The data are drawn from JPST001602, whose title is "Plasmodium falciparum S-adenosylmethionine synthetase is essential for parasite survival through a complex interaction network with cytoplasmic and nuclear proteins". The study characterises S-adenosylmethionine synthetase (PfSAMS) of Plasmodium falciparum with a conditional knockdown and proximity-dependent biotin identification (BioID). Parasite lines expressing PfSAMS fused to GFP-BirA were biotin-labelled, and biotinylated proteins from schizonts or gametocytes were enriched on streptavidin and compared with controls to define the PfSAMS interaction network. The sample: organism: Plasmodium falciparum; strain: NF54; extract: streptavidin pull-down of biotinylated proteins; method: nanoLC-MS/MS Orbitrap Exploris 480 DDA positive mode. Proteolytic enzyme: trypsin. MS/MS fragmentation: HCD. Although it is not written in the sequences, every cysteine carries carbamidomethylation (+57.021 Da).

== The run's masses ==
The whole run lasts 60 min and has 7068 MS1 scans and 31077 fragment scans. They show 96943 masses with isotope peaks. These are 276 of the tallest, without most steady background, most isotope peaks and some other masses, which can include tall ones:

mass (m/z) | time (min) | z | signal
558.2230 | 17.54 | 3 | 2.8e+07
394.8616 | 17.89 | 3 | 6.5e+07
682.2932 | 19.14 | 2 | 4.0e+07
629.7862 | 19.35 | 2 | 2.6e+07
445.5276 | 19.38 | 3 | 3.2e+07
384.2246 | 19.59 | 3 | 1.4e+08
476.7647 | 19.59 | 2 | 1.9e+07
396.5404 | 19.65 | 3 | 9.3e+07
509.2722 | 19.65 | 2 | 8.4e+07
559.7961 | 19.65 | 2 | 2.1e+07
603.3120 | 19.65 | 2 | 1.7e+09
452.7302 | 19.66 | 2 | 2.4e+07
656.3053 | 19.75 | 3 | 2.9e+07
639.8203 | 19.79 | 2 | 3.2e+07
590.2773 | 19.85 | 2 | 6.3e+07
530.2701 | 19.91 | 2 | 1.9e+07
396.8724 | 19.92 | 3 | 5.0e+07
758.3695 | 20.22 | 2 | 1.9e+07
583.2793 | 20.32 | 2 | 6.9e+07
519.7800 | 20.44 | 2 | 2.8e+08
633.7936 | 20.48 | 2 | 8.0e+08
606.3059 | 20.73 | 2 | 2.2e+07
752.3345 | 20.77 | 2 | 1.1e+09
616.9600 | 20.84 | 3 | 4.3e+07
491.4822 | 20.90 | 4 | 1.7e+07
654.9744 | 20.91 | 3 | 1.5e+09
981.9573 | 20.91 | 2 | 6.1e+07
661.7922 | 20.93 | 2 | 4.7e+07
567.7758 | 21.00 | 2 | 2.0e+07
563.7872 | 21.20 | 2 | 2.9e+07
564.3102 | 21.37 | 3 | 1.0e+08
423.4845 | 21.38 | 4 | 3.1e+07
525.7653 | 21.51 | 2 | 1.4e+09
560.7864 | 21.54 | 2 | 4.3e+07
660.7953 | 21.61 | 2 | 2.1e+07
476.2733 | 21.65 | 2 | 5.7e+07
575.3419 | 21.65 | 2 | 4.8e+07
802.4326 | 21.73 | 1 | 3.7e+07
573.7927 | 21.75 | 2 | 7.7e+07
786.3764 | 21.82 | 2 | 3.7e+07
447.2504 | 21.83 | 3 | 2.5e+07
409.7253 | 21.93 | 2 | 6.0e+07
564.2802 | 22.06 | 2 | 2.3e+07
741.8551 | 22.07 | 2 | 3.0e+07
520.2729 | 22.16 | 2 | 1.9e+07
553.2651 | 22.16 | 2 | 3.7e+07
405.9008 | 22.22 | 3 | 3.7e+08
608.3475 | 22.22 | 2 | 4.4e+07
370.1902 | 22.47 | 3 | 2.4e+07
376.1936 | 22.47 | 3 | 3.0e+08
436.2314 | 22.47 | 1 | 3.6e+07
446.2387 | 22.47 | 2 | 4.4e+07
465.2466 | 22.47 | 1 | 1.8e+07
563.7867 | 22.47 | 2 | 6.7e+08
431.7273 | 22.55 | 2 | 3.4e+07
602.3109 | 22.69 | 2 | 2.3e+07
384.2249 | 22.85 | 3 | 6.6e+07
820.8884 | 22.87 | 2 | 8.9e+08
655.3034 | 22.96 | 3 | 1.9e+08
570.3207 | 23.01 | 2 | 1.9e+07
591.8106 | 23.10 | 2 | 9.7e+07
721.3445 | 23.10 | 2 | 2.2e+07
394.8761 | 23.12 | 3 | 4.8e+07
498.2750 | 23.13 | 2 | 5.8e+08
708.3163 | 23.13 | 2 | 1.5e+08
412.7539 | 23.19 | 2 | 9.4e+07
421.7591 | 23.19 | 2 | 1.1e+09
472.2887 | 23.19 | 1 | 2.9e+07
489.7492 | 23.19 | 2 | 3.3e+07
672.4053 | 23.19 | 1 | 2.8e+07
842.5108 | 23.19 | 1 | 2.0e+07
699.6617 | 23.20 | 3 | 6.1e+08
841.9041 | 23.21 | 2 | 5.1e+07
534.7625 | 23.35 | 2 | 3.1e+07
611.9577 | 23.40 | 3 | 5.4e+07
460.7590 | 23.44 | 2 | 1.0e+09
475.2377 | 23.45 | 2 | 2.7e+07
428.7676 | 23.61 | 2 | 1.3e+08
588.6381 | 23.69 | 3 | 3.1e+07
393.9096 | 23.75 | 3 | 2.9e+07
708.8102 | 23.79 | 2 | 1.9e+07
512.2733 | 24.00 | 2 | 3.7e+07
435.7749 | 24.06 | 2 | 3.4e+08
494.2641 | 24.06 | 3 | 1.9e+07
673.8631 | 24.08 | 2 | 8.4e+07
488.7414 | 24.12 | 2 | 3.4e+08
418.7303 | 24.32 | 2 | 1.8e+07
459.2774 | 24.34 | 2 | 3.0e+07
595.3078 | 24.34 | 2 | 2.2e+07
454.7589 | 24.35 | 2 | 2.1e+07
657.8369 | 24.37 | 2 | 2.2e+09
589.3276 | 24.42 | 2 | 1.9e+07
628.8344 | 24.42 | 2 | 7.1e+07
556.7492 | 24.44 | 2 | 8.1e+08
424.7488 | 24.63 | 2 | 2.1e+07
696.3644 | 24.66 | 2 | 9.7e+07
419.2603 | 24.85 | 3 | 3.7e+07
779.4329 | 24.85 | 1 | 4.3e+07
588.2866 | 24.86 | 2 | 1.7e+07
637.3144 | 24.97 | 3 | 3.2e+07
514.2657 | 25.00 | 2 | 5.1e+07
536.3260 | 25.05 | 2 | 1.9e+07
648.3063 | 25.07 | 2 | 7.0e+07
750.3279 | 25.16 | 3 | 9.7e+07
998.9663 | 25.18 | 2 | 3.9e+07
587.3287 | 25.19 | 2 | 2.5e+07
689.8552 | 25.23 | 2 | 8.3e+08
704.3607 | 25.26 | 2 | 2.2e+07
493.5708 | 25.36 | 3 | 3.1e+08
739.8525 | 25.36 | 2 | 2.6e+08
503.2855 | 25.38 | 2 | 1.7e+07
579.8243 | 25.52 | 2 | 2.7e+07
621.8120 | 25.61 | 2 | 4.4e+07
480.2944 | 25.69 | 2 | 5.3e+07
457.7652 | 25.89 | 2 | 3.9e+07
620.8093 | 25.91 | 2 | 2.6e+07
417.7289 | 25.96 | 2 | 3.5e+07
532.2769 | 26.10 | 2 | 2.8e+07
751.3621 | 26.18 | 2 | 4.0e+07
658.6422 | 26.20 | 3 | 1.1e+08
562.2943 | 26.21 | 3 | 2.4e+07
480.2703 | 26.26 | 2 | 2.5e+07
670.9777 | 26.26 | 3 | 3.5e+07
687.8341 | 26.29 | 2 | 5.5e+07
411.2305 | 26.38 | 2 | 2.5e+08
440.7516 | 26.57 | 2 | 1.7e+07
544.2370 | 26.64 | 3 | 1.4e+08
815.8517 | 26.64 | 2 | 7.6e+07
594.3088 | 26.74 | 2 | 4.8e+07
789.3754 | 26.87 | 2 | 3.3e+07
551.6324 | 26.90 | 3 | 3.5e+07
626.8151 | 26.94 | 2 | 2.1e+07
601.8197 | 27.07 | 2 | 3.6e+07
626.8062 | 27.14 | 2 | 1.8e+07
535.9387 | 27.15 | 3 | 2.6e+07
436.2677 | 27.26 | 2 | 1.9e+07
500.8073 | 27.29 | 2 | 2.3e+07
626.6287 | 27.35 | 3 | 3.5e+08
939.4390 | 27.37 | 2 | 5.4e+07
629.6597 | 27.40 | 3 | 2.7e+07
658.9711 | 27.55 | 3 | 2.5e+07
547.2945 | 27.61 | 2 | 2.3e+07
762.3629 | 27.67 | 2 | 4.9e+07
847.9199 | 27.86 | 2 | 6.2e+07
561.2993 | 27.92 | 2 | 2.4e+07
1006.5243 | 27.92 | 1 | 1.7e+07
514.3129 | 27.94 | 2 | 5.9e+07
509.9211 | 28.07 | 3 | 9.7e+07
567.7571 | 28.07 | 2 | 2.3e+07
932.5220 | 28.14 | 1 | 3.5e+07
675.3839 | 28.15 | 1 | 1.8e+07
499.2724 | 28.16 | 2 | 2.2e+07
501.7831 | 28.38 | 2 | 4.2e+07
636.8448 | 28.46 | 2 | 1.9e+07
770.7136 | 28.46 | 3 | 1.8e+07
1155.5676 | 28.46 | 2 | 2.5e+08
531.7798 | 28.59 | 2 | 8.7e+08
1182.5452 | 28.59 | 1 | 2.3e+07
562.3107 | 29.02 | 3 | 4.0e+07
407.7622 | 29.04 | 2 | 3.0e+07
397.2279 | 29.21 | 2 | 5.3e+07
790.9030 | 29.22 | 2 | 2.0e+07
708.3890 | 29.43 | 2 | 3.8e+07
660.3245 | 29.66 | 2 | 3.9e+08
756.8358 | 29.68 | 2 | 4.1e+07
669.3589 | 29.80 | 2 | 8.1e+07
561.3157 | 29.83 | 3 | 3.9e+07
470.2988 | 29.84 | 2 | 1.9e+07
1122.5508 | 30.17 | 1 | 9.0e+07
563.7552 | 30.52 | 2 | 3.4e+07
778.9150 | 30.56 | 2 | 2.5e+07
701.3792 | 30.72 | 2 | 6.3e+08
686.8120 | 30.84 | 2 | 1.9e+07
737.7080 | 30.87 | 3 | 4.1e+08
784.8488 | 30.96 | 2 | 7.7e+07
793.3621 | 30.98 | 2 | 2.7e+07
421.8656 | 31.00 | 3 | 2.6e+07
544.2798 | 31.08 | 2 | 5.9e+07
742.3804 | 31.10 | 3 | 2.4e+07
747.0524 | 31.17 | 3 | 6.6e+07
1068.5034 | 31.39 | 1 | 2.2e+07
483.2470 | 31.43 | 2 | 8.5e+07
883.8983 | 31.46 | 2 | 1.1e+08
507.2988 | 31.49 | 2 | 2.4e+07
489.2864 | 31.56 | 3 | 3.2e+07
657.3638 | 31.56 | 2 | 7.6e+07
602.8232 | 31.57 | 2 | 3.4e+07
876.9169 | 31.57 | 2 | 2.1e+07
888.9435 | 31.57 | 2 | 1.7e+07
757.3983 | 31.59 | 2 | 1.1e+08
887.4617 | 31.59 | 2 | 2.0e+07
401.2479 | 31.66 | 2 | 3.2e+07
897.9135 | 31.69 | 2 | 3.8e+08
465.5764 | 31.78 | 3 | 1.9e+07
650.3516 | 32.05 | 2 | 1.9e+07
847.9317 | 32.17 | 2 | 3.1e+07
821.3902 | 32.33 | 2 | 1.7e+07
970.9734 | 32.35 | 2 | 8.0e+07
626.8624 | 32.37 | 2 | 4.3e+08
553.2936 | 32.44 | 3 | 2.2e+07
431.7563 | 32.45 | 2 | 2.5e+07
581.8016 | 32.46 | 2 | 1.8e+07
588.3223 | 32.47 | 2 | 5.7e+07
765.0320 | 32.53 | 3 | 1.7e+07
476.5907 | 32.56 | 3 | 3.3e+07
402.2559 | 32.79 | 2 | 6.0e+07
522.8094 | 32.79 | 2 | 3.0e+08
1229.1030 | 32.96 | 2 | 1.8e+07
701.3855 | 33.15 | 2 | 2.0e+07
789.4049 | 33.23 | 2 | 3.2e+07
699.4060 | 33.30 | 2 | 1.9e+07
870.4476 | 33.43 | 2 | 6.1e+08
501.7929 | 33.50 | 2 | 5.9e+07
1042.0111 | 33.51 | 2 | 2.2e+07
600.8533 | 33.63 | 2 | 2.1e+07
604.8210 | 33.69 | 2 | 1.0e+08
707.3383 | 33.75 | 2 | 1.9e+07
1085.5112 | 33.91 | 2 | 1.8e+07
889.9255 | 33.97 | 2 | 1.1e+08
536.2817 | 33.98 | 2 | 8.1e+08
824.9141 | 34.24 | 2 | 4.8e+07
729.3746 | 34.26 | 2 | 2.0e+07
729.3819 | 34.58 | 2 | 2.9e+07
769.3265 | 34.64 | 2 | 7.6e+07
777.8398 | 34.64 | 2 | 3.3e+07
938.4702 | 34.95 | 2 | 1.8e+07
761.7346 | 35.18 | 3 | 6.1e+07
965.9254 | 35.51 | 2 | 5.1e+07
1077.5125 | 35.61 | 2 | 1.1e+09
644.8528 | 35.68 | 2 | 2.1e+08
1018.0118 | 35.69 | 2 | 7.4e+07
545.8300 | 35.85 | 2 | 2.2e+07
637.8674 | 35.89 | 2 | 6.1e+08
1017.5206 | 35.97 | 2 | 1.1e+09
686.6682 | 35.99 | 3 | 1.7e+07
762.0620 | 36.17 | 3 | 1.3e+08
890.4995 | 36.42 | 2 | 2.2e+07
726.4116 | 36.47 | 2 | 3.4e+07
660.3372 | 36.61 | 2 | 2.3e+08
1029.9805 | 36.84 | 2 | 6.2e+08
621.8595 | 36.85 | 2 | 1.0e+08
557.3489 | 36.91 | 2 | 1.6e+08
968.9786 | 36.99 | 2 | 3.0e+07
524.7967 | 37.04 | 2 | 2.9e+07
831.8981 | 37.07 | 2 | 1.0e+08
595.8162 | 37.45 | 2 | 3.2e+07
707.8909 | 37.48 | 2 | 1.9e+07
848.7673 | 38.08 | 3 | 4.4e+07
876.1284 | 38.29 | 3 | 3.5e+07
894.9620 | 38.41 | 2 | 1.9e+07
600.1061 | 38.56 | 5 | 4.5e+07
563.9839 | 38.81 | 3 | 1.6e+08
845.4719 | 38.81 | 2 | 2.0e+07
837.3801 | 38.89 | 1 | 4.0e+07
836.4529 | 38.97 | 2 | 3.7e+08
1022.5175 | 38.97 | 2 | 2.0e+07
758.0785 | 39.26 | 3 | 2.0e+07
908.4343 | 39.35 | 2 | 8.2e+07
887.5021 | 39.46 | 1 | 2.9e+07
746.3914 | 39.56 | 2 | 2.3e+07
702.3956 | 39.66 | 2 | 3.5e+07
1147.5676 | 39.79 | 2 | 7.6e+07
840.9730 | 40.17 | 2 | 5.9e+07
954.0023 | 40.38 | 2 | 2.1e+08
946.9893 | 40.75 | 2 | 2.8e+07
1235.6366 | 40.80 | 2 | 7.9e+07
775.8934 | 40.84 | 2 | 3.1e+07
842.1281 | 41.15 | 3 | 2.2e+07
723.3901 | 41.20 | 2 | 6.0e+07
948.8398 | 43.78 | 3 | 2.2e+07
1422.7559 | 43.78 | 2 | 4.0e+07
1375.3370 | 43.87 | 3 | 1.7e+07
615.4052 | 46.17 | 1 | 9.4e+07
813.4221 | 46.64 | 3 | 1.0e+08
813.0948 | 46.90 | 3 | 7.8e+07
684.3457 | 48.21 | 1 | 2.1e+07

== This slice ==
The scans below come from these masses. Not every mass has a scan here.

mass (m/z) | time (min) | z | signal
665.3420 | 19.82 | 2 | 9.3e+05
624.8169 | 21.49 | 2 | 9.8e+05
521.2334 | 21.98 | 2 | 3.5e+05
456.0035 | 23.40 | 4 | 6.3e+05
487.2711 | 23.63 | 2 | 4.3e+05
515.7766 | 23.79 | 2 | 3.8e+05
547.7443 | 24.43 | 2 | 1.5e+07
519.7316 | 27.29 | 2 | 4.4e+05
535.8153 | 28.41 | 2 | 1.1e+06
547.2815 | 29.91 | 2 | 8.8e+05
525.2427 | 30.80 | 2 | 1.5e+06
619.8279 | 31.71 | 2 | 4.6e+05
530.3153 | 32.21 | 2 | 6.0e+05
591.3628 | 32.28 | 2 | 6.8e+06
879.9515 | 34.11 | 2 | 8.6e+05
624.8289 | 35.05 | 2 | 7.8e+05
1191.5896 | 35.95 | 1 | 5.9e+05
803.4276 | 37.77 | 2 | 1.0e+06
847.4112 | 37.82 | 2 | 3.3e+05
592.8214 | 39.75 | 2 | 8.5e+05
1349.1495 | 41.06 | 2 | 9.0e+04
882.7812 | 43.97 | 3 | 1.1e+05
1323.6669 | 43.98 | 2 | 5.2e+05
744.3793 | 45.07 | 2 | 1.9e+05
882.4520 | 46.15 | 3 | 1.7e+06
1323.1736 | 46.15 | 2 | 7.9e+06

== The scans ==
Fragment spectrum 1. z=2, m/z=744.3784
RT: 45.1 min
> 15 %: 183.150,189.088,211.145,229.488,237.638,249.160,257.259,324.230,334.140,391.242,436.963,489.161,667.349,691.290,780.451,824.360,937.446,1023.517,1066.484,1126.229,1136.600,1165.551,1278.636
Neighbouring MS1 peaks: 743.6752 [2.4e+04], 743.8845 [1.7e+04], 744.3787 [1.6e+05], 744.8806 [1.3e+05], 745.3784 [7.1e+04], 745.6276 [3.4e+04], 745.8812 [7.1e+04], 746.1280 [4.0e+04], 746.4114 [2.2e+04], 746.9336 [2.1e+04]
Interpreted peaks:
m/z 391.242: y3 +LMK
m/z 667.349: y5 +FE
m/z 1023.517: y8 +NEI
m/z 1136.600: y9 +I
m/z 189.088: b2 +TS
m/z 334.140: b3-H2O
m/z 691.290: b6-NH3
Proposed sequence: TSYINEIFELMK (confidence 90%)

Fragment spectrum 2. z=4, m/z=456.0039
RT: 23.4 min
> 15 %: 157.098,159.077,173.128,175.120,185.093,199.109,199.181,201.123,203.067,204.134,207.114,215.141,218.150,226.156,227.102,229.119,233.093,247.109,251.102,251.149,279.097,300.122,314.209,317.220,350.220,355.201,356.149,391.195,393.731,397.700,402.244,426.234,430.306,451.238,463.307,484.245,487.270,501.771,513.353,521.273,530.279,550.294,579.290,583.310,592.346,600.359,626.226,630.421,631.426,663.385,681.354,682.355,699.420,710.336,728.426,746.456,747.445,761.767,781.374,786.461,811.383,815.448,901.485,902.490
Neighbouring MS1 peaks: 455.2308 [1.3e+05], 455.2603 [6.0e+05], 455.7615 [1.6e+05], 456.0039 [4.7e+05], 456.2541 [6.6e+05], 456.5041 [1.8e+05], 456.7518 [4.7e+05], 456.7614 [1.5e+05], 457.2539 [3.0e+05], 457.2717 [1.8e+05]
Interpreted peaks:
m/z 175.120: y1 +R
m/z 513.353: y4 +PLK
m/z 699.420: y6 +GE
m/z 786.461: y7 +S
m/z 393.731: y7++
m/z 901.485: y8 +D
m/z 451.238: y8++
m/z 501.771: y9++ +T
m/z 530.279: y10++ +G
m/z 350.220: b3 +LVH
m/z 463.307: b4 +I
m/z 592.346: b5 +E
m/z 663.385: b6 +A
m/z 521.273: y10-H2O++
m/z 815.448: b16-NH3++
m/z 902.490: y8 iso1
Proposed sequence: LVHIEAVGTDSGEPLKR (confidence 99%)

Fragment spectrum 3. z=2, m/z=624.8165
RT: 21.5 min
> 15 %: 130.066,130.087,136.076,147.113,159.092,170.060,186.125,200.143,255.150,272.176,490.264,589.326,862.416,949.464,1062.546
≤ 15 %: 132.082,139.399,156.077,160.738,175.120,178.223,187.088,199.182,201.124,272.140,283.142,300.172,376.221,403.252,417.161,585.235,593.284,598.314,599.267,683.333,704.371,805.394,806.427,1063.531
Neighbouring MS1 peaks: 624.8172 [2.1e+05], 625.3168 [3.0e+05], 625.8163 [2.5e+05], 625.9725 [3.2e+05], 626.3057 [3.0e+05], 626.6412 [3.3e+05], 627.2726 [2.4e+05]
Interpreted peaks:
m/z 147.113: y1 +K
m/z 376.221: y3 +TQ
m/z 490.264: y4 +N
m/z 589.326: y5 +V
m/z 704.371: y6 +D
m/z 805.394: y7 +T
m/z 862.416: y8 +G
m/z 949.464: y9 +S
m/z 1062.546: y10 +L
m/z 300.172: b2 +WL
m/z 130.087: y1-NH3
m/z 272.176: a2
m/z 201.124: int. LS
m/z 159.092: imm(W)
Proposed sequence: WLSGTDVNTQK (confidence 99%)

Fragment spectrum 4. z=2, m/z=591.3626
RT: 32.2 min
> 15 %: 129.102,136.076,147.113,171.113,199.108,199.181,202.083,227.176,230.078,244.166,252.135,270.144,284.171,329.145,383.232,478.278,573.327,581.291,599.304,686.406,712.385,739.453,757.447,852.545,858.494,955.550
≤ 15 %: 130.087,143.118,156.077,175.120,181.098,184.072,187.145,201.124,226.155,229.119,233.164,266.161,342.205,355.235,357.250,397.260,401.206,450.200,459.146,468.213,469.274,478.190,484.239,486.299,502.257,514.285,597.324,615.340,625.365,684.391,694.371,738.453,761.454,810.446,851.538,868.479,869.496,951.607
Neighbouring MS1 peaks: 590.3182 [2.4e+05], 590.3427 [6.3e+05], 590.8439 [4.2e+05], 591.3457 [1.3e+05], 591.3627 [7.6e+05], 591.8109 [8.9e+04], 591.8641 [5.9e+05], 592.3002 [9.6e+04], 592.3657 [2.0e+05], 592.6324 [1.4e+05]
Interpreted peaks:
m/z 147.113: y1 +K
m/z 244.166: y2 +P
m/z 357.250: y3 +I
m/z 486.299: y4 +E
m/z 573.327: y5 +S
m/z 686.406: y6 +I
m/z 757.447: y7 +A
m/z 858.494: y8 +T
m/z 955.550: y9 +P
m/z 478.278: y9++
m/z 227.176: b2 +LL
m/z 129.102: y1-H2O
m/z 130.087: y1-NH3
m/z 226.155: y2-H2O
m/z 199.181: a2
m/z 171.113: int. PT-CO
m/z 181.098: int. PT-H2O
m/z 199.108: int. PT
m/z 201.124: int. IS
m/z 252.135: int. PTA-H2O
m/z 270.144: int. PTA
m/z 383.232: int. LPTA
m/z 401.206: int. AISE
m/z 599.304: int. PTAISE
Proposed sequence: LLPTAISEIPK (confidence 99%)
Likely also present: NDVILDIIHK/2 at m/z 590.34, with b2 230.078, y2 284.171, b3 329.145, y3 397.260, y5 625.365, y6 738.453, y7 851.538

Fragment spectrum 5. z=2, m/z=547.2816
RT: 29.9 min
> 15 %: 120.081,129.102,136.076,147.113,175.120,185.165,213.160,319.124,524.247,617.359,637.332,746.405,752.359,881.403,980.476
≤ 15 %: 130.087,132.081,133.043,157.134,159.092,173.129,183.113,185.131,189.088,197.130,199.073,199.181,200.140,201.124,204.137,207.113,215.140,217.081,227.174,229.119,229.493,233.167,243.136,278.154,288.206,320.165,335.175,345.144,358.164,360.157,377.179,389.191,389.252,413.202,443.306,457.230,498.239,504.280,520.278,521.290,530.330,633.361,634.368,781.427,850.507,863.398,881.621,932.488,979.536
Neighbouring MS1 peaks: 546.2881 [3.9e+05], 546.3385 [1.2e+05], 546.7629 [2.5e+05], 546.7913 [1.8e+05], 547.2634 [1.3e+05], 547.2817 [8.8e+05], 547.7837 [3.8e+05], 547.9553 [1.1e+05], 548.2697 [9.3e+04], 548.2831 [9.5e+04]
Interpreted peaks:
m/z 175.120: y1 +R
m/z 377.179: y3 +SD
m/z 524.247: y4 +F
m/z 637.332: y5 +L
m/z 752.359: y6 +D
m/z 881.403: y7 +E
m/z 980.476: y8 +V
m/z 213.160: b2 +LV
m/z 457.230: b4 +ED
m/z 360.157: y3-NH3
m/z 863.398: y7-H2O
m/z 185.165: a2
m/z 201.124: int. VE-CO
m/z 229.119: int. VE
m/z 358.164: int. EDL
m/z 120.081: imm(F)
Proposed sequence: LVEDLFSDR (confidence 99%)
Likely also present: CWELDTLR/2 at m/z 546.76, with y2 288.206, y3 389.252, y4 504.280, y5 617.359, y6 746.405, y7 932.488

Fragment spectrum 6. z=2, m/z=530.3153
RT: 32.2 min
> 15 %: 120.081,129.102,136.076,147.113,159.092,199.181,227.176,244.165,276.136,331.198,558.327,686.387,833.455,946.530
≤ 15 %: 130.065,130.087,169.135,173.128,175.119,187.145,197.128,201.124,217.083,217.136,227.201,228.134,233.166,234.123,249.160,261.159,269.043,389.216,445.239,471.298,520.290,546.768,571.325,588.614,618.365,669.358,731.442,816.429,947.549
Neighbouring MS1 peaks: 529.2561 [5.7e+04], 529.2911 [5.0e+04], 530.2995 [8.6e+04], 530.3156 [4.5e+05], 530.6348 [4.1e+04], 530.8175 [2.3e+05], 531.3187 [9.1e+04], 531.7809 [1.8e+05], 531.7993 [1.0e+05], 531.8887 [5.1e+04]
Interpreted peaks:
m/z 147.113: y1 +K
m/z 244.165: y2 +P
m/z 331.198: y3 +S
m/z 445.239: y4 +N
m/z 558.327: y5 +L
m/z 686.387: y6 +Q
m/z 833.455: y7 +F
m/z 946.530: y8 +L
m/z 227.176: b2 +LL
m/z 129.102: y1-H2O
m/z 130.087: y1-NH3
m/z 669.358: y6-NH3
m/z 816.429: y7-NH3
m/z 199.181: a2
m/z 228.134: int. LN
m/z 233.166: int. LF-CO
m/z 261.159: int. LF
m/z 276.136: int. FQ
m/z 389.216: int. LFQ
m/z 120.081: imm(F)
Proposed sequence: LLFQLNSPK (confidence 99%)

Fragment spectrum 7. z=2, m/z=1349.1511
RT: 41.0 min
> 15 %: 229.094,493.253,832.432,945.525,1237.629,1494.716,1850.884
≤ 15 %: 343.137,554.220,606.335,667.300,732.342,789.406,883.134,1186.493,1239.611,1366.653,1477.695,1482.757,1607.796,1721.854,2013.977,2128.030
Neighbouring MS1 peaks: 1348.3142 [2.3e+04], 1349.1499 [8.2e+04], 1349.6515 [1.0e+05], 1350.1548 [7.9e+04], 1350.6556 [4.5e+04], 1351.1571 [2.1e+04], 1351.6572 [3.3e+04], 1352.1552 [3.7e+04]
Interpreted peaks:
m/z 493.253: y4
m/z 606.335: y5 +L
m/z 832.432: y7 +PE
m/z 945.525: y8 +I
m/z 1237.629: y10 +YE
m/z 1366.653: y11 +E
m/z 1494.716: y12 +Q
m/z 1607.796: y13 +I
m/z 1721.854: y14 +N
m/z 1850.884: y15 +E
m/z 2013.977: y16 +Y
m/z 229.094: b2 +NN
m/z 343.137: b3 +N
m/z 1477.695: y12-NH3
m/z 554.220: b5-NH3
m/z 667.300: b6-NH3
Proposed sequence: NNNLDLYENIQEYEIPELGNFR (confidence 99%)

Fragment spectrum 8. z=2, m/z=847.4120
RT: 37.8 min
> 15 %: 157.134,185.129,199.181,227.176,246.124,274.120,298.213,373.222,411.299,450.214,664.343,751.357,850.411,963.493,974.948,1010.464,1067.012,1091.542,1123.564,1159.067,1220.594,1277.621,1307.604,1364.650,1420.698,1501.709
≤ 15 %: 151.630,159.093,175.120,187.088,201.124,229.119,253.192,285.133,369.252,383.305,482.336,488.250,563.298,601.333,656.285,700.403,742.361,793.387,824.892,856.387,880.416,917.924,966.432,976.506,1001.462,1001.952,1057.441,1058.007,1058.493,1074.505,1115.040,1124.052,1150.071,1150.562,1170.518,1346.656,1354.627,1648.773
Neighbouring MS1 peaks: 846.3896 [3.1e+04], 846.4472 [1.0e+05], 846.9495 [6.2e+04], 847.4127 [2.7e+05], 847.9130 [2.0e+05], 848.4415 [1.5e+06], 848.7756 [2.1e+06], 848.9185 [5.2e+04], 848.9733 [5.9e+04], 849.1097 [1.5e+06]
Interpreted peaks:
m/z 175.120: y1 +R
m/z 373.222: y3 +PT
m/z 488.250: y4 +D
m/z 601.333: y5 +L
m/z 700.403: y6 +V
m/z 976.506: y8 +EF
m/z 1091.542: y9 +D
m/z 1220.594: y10 +E
m/z 1420.698: y12 +LS
m/z 274.120: b2 +SW
m/z 1074.505: y9-NH3
m/z 246.124: a2
m/z 159.093: imm(W)
Proposed sequence: SWLSEDEFVLDPTR (confidence 99%)

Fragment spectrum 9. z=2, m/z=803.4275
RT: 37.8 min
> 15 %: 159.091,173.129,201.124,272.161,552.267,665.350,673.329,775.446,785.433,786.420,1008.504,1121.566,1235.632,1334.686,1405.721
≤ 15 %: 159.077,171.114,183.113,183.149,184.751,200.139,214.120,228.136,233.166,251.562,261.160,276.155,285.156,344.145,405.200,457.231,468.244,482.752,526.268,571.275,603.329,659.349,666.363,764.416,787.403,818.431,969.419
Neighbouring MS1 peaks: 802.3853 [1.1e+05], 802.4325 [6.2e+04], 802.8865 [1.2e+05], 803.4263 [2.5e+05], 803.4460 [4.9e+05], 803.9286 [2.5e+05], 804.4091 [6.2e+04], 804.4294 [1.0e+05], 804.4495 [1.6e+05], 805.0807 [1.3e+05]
Interpreted peaks:
m/z 276.155: y2 +EK
m/z 405.200: y3 +E
m/z 552.267: y4 +F
m/z 665.350: y5 +L
m/z 764.416: y6 +V
m/z 1008.504: y8 +DE
m/z 1121.566: y9 +I
m/z 1235.632: y10 +N
m/z 1334.686: y11 +V
m/z 1405.721: y12 +A
m/z 201.124: b2 +TV
m/z 272.161: b3 +A
m/z 183.113: b2-H2O
m/z 468.244: b5-NH3
m/z 173.129: a2
m/z 171.114: int. VA
m/z 200.139: int. NI-CO
m/z 214.120: int. VN
m/z 228.136: int. NI
m/z 233.166: int. LF-CO
m/z 261.160: int. LF
m/z 285.156: int. AVN
m/z 344.145: int. DEV
m/z 457.231: int. IDEV
Proposed sequence: TVAVNIDEVLFEEK (confidence 99%)

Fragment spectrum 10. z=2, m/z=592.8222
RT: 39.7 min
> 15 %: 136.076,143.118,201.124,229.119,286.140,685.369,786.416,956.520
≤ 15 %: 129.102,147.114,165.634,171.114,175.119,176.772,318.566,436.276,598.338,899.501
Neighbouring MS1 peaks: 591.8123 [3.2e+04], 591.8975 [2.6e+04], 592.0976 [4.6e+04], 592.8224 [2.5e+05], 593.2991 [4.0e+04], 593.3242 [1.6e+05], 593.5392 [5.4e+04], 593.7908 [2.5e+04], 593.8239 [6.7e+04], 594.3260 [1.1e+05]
Interpreted peaks:
m/z 175.119: y1 +R
m/z 598.338: y4 +YLF
m/z 685.369: y5 +S
m/z 786.416: y6 +T
m/z 899.501: y7 +I
m/z 956.520: y8 +G
m/z 229.119: b2 +DL
m/z 286.140: b3 +G
m/z 201.124: a2
m/z 143.118: int. LG-CO
m/z 171.114: int. LG
m/z 136.076: imm(Y)
Proposed sequence: DLGITSYLFR (confidence 99%)

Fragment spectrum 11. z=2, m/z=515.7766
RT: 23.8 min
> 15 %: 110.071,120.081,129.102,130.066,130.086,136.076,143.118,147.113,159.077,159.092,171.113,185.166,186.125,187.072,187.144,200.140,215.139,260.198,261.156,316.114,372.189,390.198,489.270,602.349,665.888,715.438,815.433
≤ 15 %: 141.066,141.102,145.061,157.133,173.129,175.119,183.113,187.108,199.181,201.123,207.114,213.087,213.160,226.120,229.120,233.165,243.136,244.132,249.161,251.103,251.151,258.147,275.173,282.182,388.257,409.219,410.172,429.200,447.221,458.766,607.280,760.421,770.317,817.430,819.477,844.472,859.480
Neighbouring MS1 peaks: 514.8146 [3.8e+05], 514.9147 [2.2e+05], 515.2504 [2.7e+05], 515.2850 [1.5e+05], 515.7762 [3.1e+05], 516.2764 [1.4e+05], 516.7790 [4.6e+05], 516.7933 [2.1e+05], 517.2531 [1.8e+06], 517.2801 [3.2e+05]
Interpreted peaks:
m/z 147.113: y1 +K
m/z 260.198: y2 +I
m/z 602.349: y5 +DNL
m/z 715.438: y6 +L
m/z 844.472: y7 +E
m/z 187.072: b2 +GE
m/z 316.114: b3 +E
m/z 429.200: b4 +L
m/z 129.102: y1-H2O
m/z 130.086: y1-NH3
m/z 159.077: a2
Proposed sequence: GEELDNLIK (confidence 99%)

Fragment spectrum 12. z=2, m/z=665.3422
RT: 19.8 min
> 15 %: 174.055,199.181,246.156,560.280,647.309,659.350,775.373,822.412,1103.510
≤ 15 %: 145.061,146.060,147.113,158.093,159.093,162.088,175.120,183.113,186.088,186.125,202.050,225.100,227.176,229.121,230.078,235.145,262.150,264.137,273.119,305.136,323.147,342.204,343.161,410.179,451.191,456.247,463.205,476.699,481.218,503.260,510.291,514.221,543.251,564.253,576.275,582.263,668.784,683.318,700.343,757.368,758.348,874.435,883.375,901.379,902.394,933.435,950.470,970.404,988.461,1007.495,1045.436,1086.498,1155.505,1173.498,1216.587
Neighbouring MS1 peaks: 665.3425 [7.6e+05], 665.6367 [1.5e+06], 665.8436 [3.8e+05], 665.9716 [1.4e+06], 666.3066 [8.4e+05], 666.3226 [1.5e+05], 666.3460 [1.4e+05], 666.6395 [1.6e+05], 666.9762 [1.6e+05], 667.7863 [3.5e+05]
Interpreted peaks:
m/z 175.120: y1 +R
m/z 262.150: y2 +S
m/z 576.275: y5 +NAE
m/z 647.309: y6 +A
m/z 775.373: y7 +Q
m/z 874.435: y8 +V
m/z 1103.510: y10 +DN
m/z 1216.587: y11 +L
m/z 227.176: b2 +IL
m/z 342.204: b3 +D
m/z 456.247: b4 +N
m/z 158.093: y1-NH3
m/z 757.368: y7-H2O
m/z 758.348: y7-NH3
m/z 1086.498: y10-NH3
m/z 543.251: y10-H2O++
m/z 199.181: a2
m/z 343.161: int. LDN
Proposed sequence: ILDNVQANAESR (confidence 99%)

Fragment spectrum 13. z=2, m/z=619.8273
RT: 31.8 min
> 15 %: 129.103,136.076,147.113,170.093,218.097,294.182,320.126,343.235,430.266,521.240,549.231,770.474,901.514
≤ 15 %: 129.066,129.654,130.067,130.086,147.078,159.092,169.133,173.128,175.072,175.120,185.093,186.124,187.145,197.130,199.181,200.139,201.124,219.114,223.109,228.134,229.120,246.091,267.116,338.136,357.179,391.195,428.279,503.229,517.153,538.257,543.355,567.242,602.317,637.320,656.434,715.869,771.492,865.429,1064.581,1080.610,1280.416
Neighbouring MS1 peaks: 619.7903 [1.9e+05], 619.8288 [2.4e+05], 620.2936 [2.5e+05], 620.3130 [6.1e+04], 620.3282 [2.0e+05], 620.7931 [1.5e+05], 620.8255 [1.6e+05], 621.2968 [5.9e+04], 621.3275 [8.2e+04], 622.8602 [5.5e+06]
Interpreted peaks:
m/z 147.113: y1 +K
m/z 343.235: y3 +PV
m/z 430.266: y4 +S
m/z 543.355: y5 +I
m/z 656.434: y6 +L
m/z 770.474: y7 +N
m/z 901.514: y8 +M
m/z 1064.581: y9 +Y
m/z 175.072: b2 +SS
m/z 338.136: b3 +Y
m/z 129.103: y1-H2O
m/z 130.086: y1-NH3
m/z 320.126: b3-H2O
m/z 147.078: a2
m/z 169.133: int. PV-CO
m/z 173.128: int. IS-CO
m/z 185.093: int. SP
m/z 197.130: int. PV
m/z 200.139: int. NL-CO
m/z 201.124: int. IS
m/z 218.097: int. MN-CO
m/z 228.134: int. NL
m/z 246.091: int. MN
m/z 136.076: imm(Y)
Proposed sequence: SSYMNLISPVK (confidence 99%)

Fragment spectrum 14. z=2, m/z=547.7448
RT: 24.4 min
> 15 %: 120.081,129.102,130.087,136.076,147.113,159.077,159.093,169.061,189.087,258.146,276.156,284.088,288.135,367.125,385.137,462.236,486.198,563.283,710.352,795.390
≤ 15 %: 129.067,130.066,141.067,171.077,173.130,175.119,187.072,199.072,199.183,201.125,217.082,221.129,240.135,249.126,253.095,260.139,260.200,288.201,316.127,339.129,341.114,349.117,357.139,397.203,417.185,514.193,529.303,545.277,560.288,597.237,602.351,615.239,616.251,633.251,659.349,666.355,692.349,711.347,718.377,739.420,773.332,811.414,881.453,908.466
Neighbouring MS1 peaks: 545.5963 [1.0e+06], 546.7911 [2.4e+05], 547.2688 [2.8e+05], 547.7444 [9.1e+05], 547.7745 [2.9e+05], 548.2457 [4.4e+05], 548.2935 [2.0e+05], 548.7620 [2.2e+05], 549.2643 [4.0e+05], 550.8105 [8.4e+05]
Interpreted peaks:
m/z 147.113: y1 +K
m/z 276.156: y2 +E
m/z 462.236: y3 +W
m/z 563.283: y4 +T
m/z 710.352: y5 +F
m/z 187.072: b2 +EG
m/z 284.088: b3 +D[Dehydrated]
m/z 385.137: b4 +T
m/z 633.251: b6 +FT
m/z 129.102: y1-H2O
m/z 130.087: y1-NH3
m/z 258.146: y2-H2O
m/z 545.277: y4-H2O
m/z 397.203: y6-H2O++
m/z 169.061: b2-H2O
m/z 367.125: b4-H2O
m/z 514.193: b5-H2O
m/z 615.239: b6-H2O
m/z 159.077: a2
m/z 357.139: a4
m/z 171.077: int. D[Dehydrated]T-CO
m/z 199.072: int. D[Dehydrated]T
m/z 221.129: int. TF-CO
m/z 249.126: int. TF
m/z 260.139: int. TW-CO
m/z 288.135: int. TW
m/z 316.127: int. WE
m/z 120.081: imm(F)
m/z 159.093: imm(W)
Proposed sequence: EGD[Dehydrated]TFTWEK (confidence 65%) / EGDT[Dehydrated]FTWEK (confidence 20%)

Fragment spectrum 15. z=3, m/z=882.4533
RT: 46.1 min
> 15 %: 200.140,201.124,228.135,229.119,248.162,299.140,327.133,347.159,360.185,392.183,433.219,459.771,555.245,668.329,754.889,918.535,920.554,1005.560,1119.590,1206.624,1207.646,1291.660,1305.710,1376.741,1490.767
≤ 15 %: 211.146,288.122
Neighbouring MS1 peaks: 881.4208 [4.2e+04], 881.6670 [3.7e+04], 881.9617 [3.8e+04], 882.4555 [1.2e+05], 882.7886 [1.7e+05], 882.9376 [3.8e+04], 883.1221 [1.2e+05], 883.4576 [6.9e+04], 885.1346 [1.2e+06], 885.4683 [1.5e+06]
Interpreted peaks:
m/z 248.162: y2 +TK
m/z 918.535: y8
m/z 459.771: y8++
m/z 1005.560: y9 +S
m/z 1119.590: y10 +N
m/z 1206.624: y11 +S
m/z 1305.710: y12 +V
m/z 1376.741: y13 +A
m/z 1490.767: y14 +N
m/z 229.119: b2 +DI
m/z 392.183: b3 +Y
m/z 555.245: b4 +Y
m/z 668.329: b5 +I
m/z 201.124: a2
m/z 200.140: int. IN-CO
m/z 228.135: int. IN
m/z 299.140: int. YY-CO
m/z 327.133: int. YY
Proposed sequence: DIYYITGESINAVSNSPFLEALTK (confidence 99%)

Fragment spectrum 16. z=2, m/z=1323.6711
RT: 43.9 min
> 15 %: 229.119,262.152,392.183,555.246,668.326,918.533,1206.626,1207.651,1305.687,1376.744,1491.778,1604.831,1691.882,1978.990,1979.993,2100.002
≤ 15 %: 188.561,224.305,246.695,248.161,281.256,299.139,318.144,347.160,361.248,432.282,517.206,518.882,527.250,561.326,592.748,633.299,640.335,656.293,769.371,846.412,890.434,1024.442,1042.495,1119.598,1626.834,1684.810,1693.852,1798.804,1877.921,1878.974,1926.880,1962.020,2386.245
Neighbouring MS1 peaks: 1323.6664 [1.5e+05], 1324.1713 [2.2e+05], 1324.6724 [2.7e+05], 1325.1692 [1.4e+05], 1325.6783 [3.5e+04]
Compared with scan 15, the neutral mass is about 0.99 Da heavier. Shared peaks include that scan's b4, b5, y2, y8, y10, y11, y12 and y13. Moved by the same mass: that scan's y14 to 1491.778.
Interpreted peaks:
m/z 248.161: y2 +TK
m/z 361.248: y3 +L
m/z 432.282: y4 +A
m/z 561.326: y5 +E
m/z 918.533: y8 +PFL
m/z 1119.598: y10 +NS
m/z 1206.626: y11 +S
m/z 1305.687: y12 +V
m/z 1376.744: y13 +A
m/z 1491.778: y14 +N[Deamidated]
m/z 1604.831: y15 +I
m/z 1691.882: y16 +S
m/z 1877.921: y18 +GE
m/z 1978.990: y19 +T
m/z 229.119: b2 +DI
m/z 392.183: b3 +Y
m/z 555.246: b4 +Y
m/z 668.326: b5 +I
m/z 769.371: b6 +T
m/z 1024.442: b9-H2O
m/z 527.250: a4
m/z 640.335: a5
m/z 1979.993: y19 iso1
Proposed sequence: DIYYITGESIN[Deamidated]AVSNSPFLEALTK (confidence 99%)

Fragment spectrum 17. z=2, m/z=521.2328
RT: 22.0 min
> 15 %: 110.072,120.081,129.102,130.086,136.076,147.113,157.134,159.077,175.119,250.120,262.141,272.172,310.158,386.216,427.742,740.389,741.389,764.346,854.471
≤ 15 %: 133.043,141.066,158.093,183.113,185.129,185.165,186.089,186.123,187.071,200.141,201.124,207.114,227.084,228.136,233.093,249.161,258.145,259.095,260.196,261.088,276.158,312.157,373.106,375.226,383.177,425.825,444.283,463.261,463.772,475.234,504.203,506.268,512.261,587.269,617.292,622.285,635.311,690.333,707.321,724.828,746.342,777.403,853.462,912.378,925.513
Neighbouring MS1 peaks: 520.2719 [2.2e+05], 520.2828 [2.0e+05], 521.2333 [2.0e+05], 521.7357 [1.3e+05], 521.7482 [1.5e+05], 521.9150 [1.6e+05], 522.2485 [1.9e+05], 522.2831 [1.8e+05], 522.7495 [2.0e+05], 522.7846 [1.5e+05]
Interpreted peaks:
m/z 147.113: y1 +K
m/z 262.141: y2 +D
m/z 375.226: y3 +L
m/z 506.268: y4 +M
m/z 635.311: y5 +E
m/z 764.346: y6 +E
m/z 129.102: y1-H2O
m/z 130.086: y1-NH3
m/z 617.292: y5-H2O
m/z 746.342: y6-H2O
m/z 261.088: b2-NH3
m/z 250.120: a2
m/z 136.076: imm(Y)
Proposed sequence: NYEEMLDK (confidence 99%)

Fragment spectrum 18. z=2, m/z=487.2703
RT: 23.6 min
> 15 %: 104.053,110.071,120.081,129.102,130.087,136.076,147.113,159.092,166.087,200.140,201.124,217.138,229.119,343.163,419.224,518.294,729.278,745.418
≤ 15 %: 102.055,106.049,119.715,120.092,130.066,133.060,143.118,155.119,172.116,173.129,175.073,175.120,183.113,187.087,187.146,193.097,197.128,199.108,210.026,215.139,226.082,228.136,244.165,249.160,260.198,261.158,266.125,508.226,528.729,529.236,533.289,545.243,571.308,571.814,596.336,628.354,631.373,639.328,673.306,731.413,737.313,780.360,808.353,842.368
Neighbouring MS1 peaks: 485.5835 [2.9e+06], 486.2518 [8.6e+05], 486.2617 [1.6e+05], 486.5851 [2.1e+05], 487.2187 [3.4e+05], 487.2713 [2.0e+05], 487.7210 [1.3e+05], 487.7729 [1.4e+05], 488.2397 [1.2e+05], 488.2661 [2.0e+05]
Interpreted peaks:
m/z 147.113: y1 +K
m/z 261.158: y2 +N
m/z 419.224: y4 +GT
m/z 518.294: y5 +V
m/z 631.373: y6 +L
m/z 745.418: y7 +N
m/z 229.119: b2 +DL
m/z 343.163: b3 +N
m/z 129.102: y1-H2O
m/z 130.087: y1-NH3
m/z 201.124: a2
Proposed sequence: DLNLVGTNK (confidence 99%)

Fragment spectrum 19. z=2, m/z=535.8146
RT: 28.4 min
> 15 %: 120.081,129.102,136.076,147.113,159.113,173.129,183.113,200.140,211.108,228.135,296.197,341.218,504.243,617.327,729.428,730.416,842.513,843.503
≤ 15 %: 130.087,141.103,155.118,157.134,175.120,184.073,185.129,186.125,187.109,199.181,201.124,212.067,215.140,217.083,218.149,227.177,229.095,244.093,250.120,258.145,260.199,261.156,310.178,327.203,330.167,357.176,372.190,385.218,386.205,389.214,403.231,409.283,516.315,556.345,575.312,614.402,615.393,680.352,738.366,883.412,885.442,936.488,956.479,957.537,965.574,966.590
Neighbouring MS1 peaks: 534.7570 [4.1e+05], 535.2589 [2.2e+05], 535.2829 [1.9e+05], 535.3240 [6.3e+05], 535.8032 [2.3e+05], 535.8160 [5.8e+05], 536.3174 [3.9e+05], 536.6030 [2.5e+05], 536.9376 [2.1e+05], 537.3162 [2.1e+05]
Interpreted peaks:
m/z 147.113: y1 +K
m/z 261.156: y2 +N
m/z 389.214: y3 +Q
m/z 504.243: y4 +D
m/z 617.327: y5 +L
m/z 730.416: y6 +L
m/z 843.503: y7 +I
m/z 957.537: y8 +N
m/z 228.135: b2 +LN
m/z 341.218: b3 +I
m/z 129.102: y1-H2O
m/z 130.087: y1-NH3
m/z 372.190: y3-NH3
m/z 211.108: b2-NH3
m/z 200.140: a2
m/z 199.181: int. IL-CO
m/z 227.177: int. IL
m/z 244.093: int. DQ
m/z 357.176: int. LDQ
Proposed sequence: LNILLDQNK (confidence 99%)
Likely also present: NLINVIQQK/2 at m/z 535.32, with y3 403.231, y4 516.315, y6 729.428, y7 842.513

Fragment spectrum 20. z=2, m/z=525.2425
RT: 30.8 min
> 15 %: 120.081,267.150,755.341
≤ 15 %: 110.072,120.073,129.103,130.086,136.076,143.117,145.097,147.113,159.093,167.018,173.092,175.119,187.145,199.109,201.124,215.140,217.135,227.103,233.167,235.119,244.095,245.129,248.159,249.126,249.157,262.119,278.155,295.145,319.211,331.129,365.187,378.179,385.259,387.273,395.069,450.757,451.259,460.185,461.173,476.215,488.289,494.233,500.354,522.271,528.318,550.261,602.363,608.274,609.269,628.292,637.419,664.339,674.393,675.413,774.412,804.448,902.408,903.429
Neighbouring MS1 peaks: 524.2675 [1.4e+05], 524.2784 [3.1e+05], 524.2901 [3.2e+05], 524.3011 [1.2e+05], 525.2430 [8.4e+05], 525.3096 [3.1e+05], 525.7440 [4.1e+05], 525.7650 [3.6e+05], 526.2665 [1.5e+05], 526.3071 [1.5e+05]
Interpreted peaks:
m/z 147.113: y1 +K
m/z 278.155: y2 +M
m/z 365.187: y3 +S
m/z 494.233: y4 +E
m/z 608.274: y5 +N
m/z 755.341: y6 +F
m/z 378.179: y6++
m/z 902.408: y7 +F
m/z 295.145: b2 +FF
m/z 129.103: y1-H2O
m/z 130.086: y1-NH3
m/z 476.215: y4-H2O
m/z 267.150: a2
m/z 244.095: int. NE
m/z 262.119: int. FN
m/z 331.129: int. NES
m/z 120.081: imm(F)
Proposed sequence: FFFNESMK (confidence 99%)

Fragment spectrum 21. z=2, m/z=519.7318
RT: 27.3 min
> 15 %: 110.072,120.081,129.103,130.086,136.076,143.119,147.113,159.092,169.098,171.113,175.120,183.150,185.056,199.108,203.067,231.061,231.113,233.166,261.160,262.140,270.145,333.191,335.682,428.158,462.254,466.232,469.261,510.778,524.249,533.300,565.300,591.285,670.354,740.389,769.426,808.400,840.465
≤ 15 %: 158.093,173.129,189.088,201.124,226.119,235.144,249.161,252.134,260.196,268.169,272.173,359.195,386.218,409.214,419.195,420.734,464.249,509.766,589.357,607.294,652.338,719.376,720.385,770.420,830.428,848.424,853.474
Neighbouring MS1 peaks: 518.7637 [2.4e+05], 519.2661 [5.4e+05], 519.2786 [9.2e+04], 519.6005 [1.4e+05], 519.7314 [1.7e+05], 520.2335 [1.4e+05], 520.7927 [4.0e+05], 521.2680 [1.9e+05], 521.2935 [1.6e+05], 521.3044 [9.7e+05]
Interpreted peaks:
m/z 147.113: y1 +K
m/z 262.140: y2 +D
m/z 409.214: y3 +F
m/z 466.232: y4 +G
m/z 565.300: y5 +V
m/z 808.400: y7 +GW
m/z 231.061: b2 +DD
m/z 129.103: y1-H2O
m/z 130.086: y1-NH3
m/z 203.067: a2
m/z 419.195: int. VGFD
m/z 120.081: imm(F)
m/z 159.092: imm(W)
Proposed sequence: DDGWVGFDK (confidence 99%)

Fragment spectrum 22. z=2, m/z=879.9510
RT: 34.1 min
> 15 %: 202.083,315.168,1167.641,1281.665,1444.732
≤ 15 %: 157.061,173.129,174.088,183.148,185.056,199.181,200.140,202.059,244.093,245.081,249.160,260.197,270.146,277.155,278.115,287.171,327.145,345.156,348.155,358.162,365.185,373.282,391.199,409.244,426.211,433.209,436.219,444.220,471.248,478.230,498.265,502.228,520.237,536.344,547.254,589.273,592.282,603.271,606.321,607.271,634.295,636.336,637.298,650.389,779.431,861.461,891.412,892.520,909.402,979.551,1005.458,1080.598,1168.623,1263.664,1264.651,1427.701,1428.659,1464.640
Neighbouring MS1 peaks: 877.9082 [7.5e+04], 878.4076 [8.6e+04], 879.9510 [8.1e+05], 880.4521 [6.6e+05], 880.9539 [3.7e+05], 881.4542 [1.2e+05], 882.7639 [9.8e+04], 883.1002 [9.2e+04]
Interpreted peaks:
m/z 260.197: y2 +IK
m/z 373.282: y3 +L
m/z 536.344: y4 +Y
m/z 650.389: y5 +N
m/z 779.431: y6 +E
m/z 892.520: y7 +I
m/z 979.551: y8 +S
m/z 1080.598: y9 +T
m/z 1167.641: y10 +S
m/z 1281.665: y11 +N
m/z 1444.732: y12 +Y
m/z 202.083: b2 +SN
m/z 315.168: b3 +I
m/z 478.230: b4 +Y
m/z 592.282: b5 +N
m/z 1263.664: y11-H2O
m/z 1264.651: y11-NH3
m/z 1427.701: y12-NH3
m/z 185.056: b2-NH3
m/z 174.088: a2
m/z 287.171: a3
m/z 244.093: int. EN
m/z 249.160: int. IY-CO
m/z 277.155: int. IY
m/z 278.115: int. YN
m/z 391.199: int. NIY
Proposed sequence: SNIYNSTSIENYLIK (confidence 99%)

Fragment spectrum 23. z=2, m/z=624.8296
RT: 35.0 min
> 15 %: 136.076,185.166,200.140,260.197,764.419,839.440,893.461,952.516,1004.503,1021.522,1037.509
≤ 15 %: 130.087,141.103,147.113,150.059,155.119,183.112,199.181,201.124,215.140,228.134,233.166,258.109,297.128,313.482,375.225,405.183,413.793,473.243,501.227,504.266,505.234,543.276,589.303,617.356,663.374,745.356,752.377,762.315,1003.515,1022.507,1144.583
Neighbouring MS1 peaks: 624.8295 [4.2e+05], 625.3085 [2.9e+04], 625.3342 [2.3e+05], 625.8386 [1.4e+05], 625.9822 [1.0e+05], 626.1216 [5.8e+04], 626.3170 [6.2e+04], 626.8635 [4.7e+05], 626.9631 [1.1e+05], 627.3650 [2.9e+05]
Interpreted peaks:
m/z 147.113: y1 +K
m/z 260.197: y2 +I
m/z 375.225: y3 +D
m/z 504.266: y4 +E
m/z 617.356: y5 +I
m/z 764.419: y6 +F
m/z 893.461: y7 +E
m/z 1021.522: y8 +Q
m/z 228.134: b2 +NI
m/z 130.087: y1-NH3
m/z 1003.515: y8-H2O
m/z 1004.503: y8-NH3
m/z 200.140: a2
m/z 258.109: int. QE
Proposed sequence: NIQEFIEDIK (confidence 99%)

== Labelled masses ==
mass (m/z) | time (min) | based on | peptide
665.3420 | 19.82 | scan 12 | ILDNVQANAESR
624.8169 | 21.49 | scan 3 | WLSGTDVNTQK
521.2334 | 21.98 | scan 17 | NYEEMLDK
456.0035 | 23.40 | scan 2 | LVHIEAVGTDSGEPLKR
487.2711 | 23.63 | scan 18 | DLNLVGTNK
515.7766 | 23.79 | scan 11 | GEELDNLIK
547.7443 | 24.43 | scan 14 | EGD[Dehydrated]TFTWEK (site uncertain)
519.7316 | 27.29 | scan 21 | DDGWVGFDK
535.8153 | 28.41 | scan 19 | LNILLDQNK
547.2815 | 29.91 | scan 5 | LVEDLFSDR
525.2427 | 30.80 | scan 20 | FFFNESMK
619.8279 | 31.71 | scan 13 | SSYMNLISPVK
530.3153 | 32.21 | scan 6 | LLFQLNSPK
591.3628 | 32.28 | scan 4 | LLPTAISEIPK
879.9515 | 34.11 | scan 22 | SNIYNSTSIENYLIK
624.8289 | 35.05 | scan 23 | NIQEFIEDIK
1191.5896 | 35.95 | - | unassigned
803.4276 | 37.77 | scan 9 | TVAVNIDEVLFEEK
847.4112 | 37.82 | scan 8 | SWLSEDEFVLDPTR
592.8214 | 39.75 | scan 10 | DLGITSYLFR
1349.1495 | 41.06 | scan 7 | NNNLDLYENIQEYEIPELGNFR
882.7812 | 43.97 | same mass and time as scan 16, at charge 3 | DIYYITGESIN[Deamidated]AVSNSPFLEALTK
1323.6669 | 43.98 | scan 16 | DIYYITGESIN[Deamidated]AVSNSPFLEALTK
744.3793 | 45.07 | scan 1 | TSYINEIFELMK
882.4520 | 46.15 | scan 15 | DIYYITGESINAVSNSPFLEALTK
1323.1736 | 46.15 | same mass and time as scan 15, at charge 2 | DIYYITGESINAVSNSPFLEALTK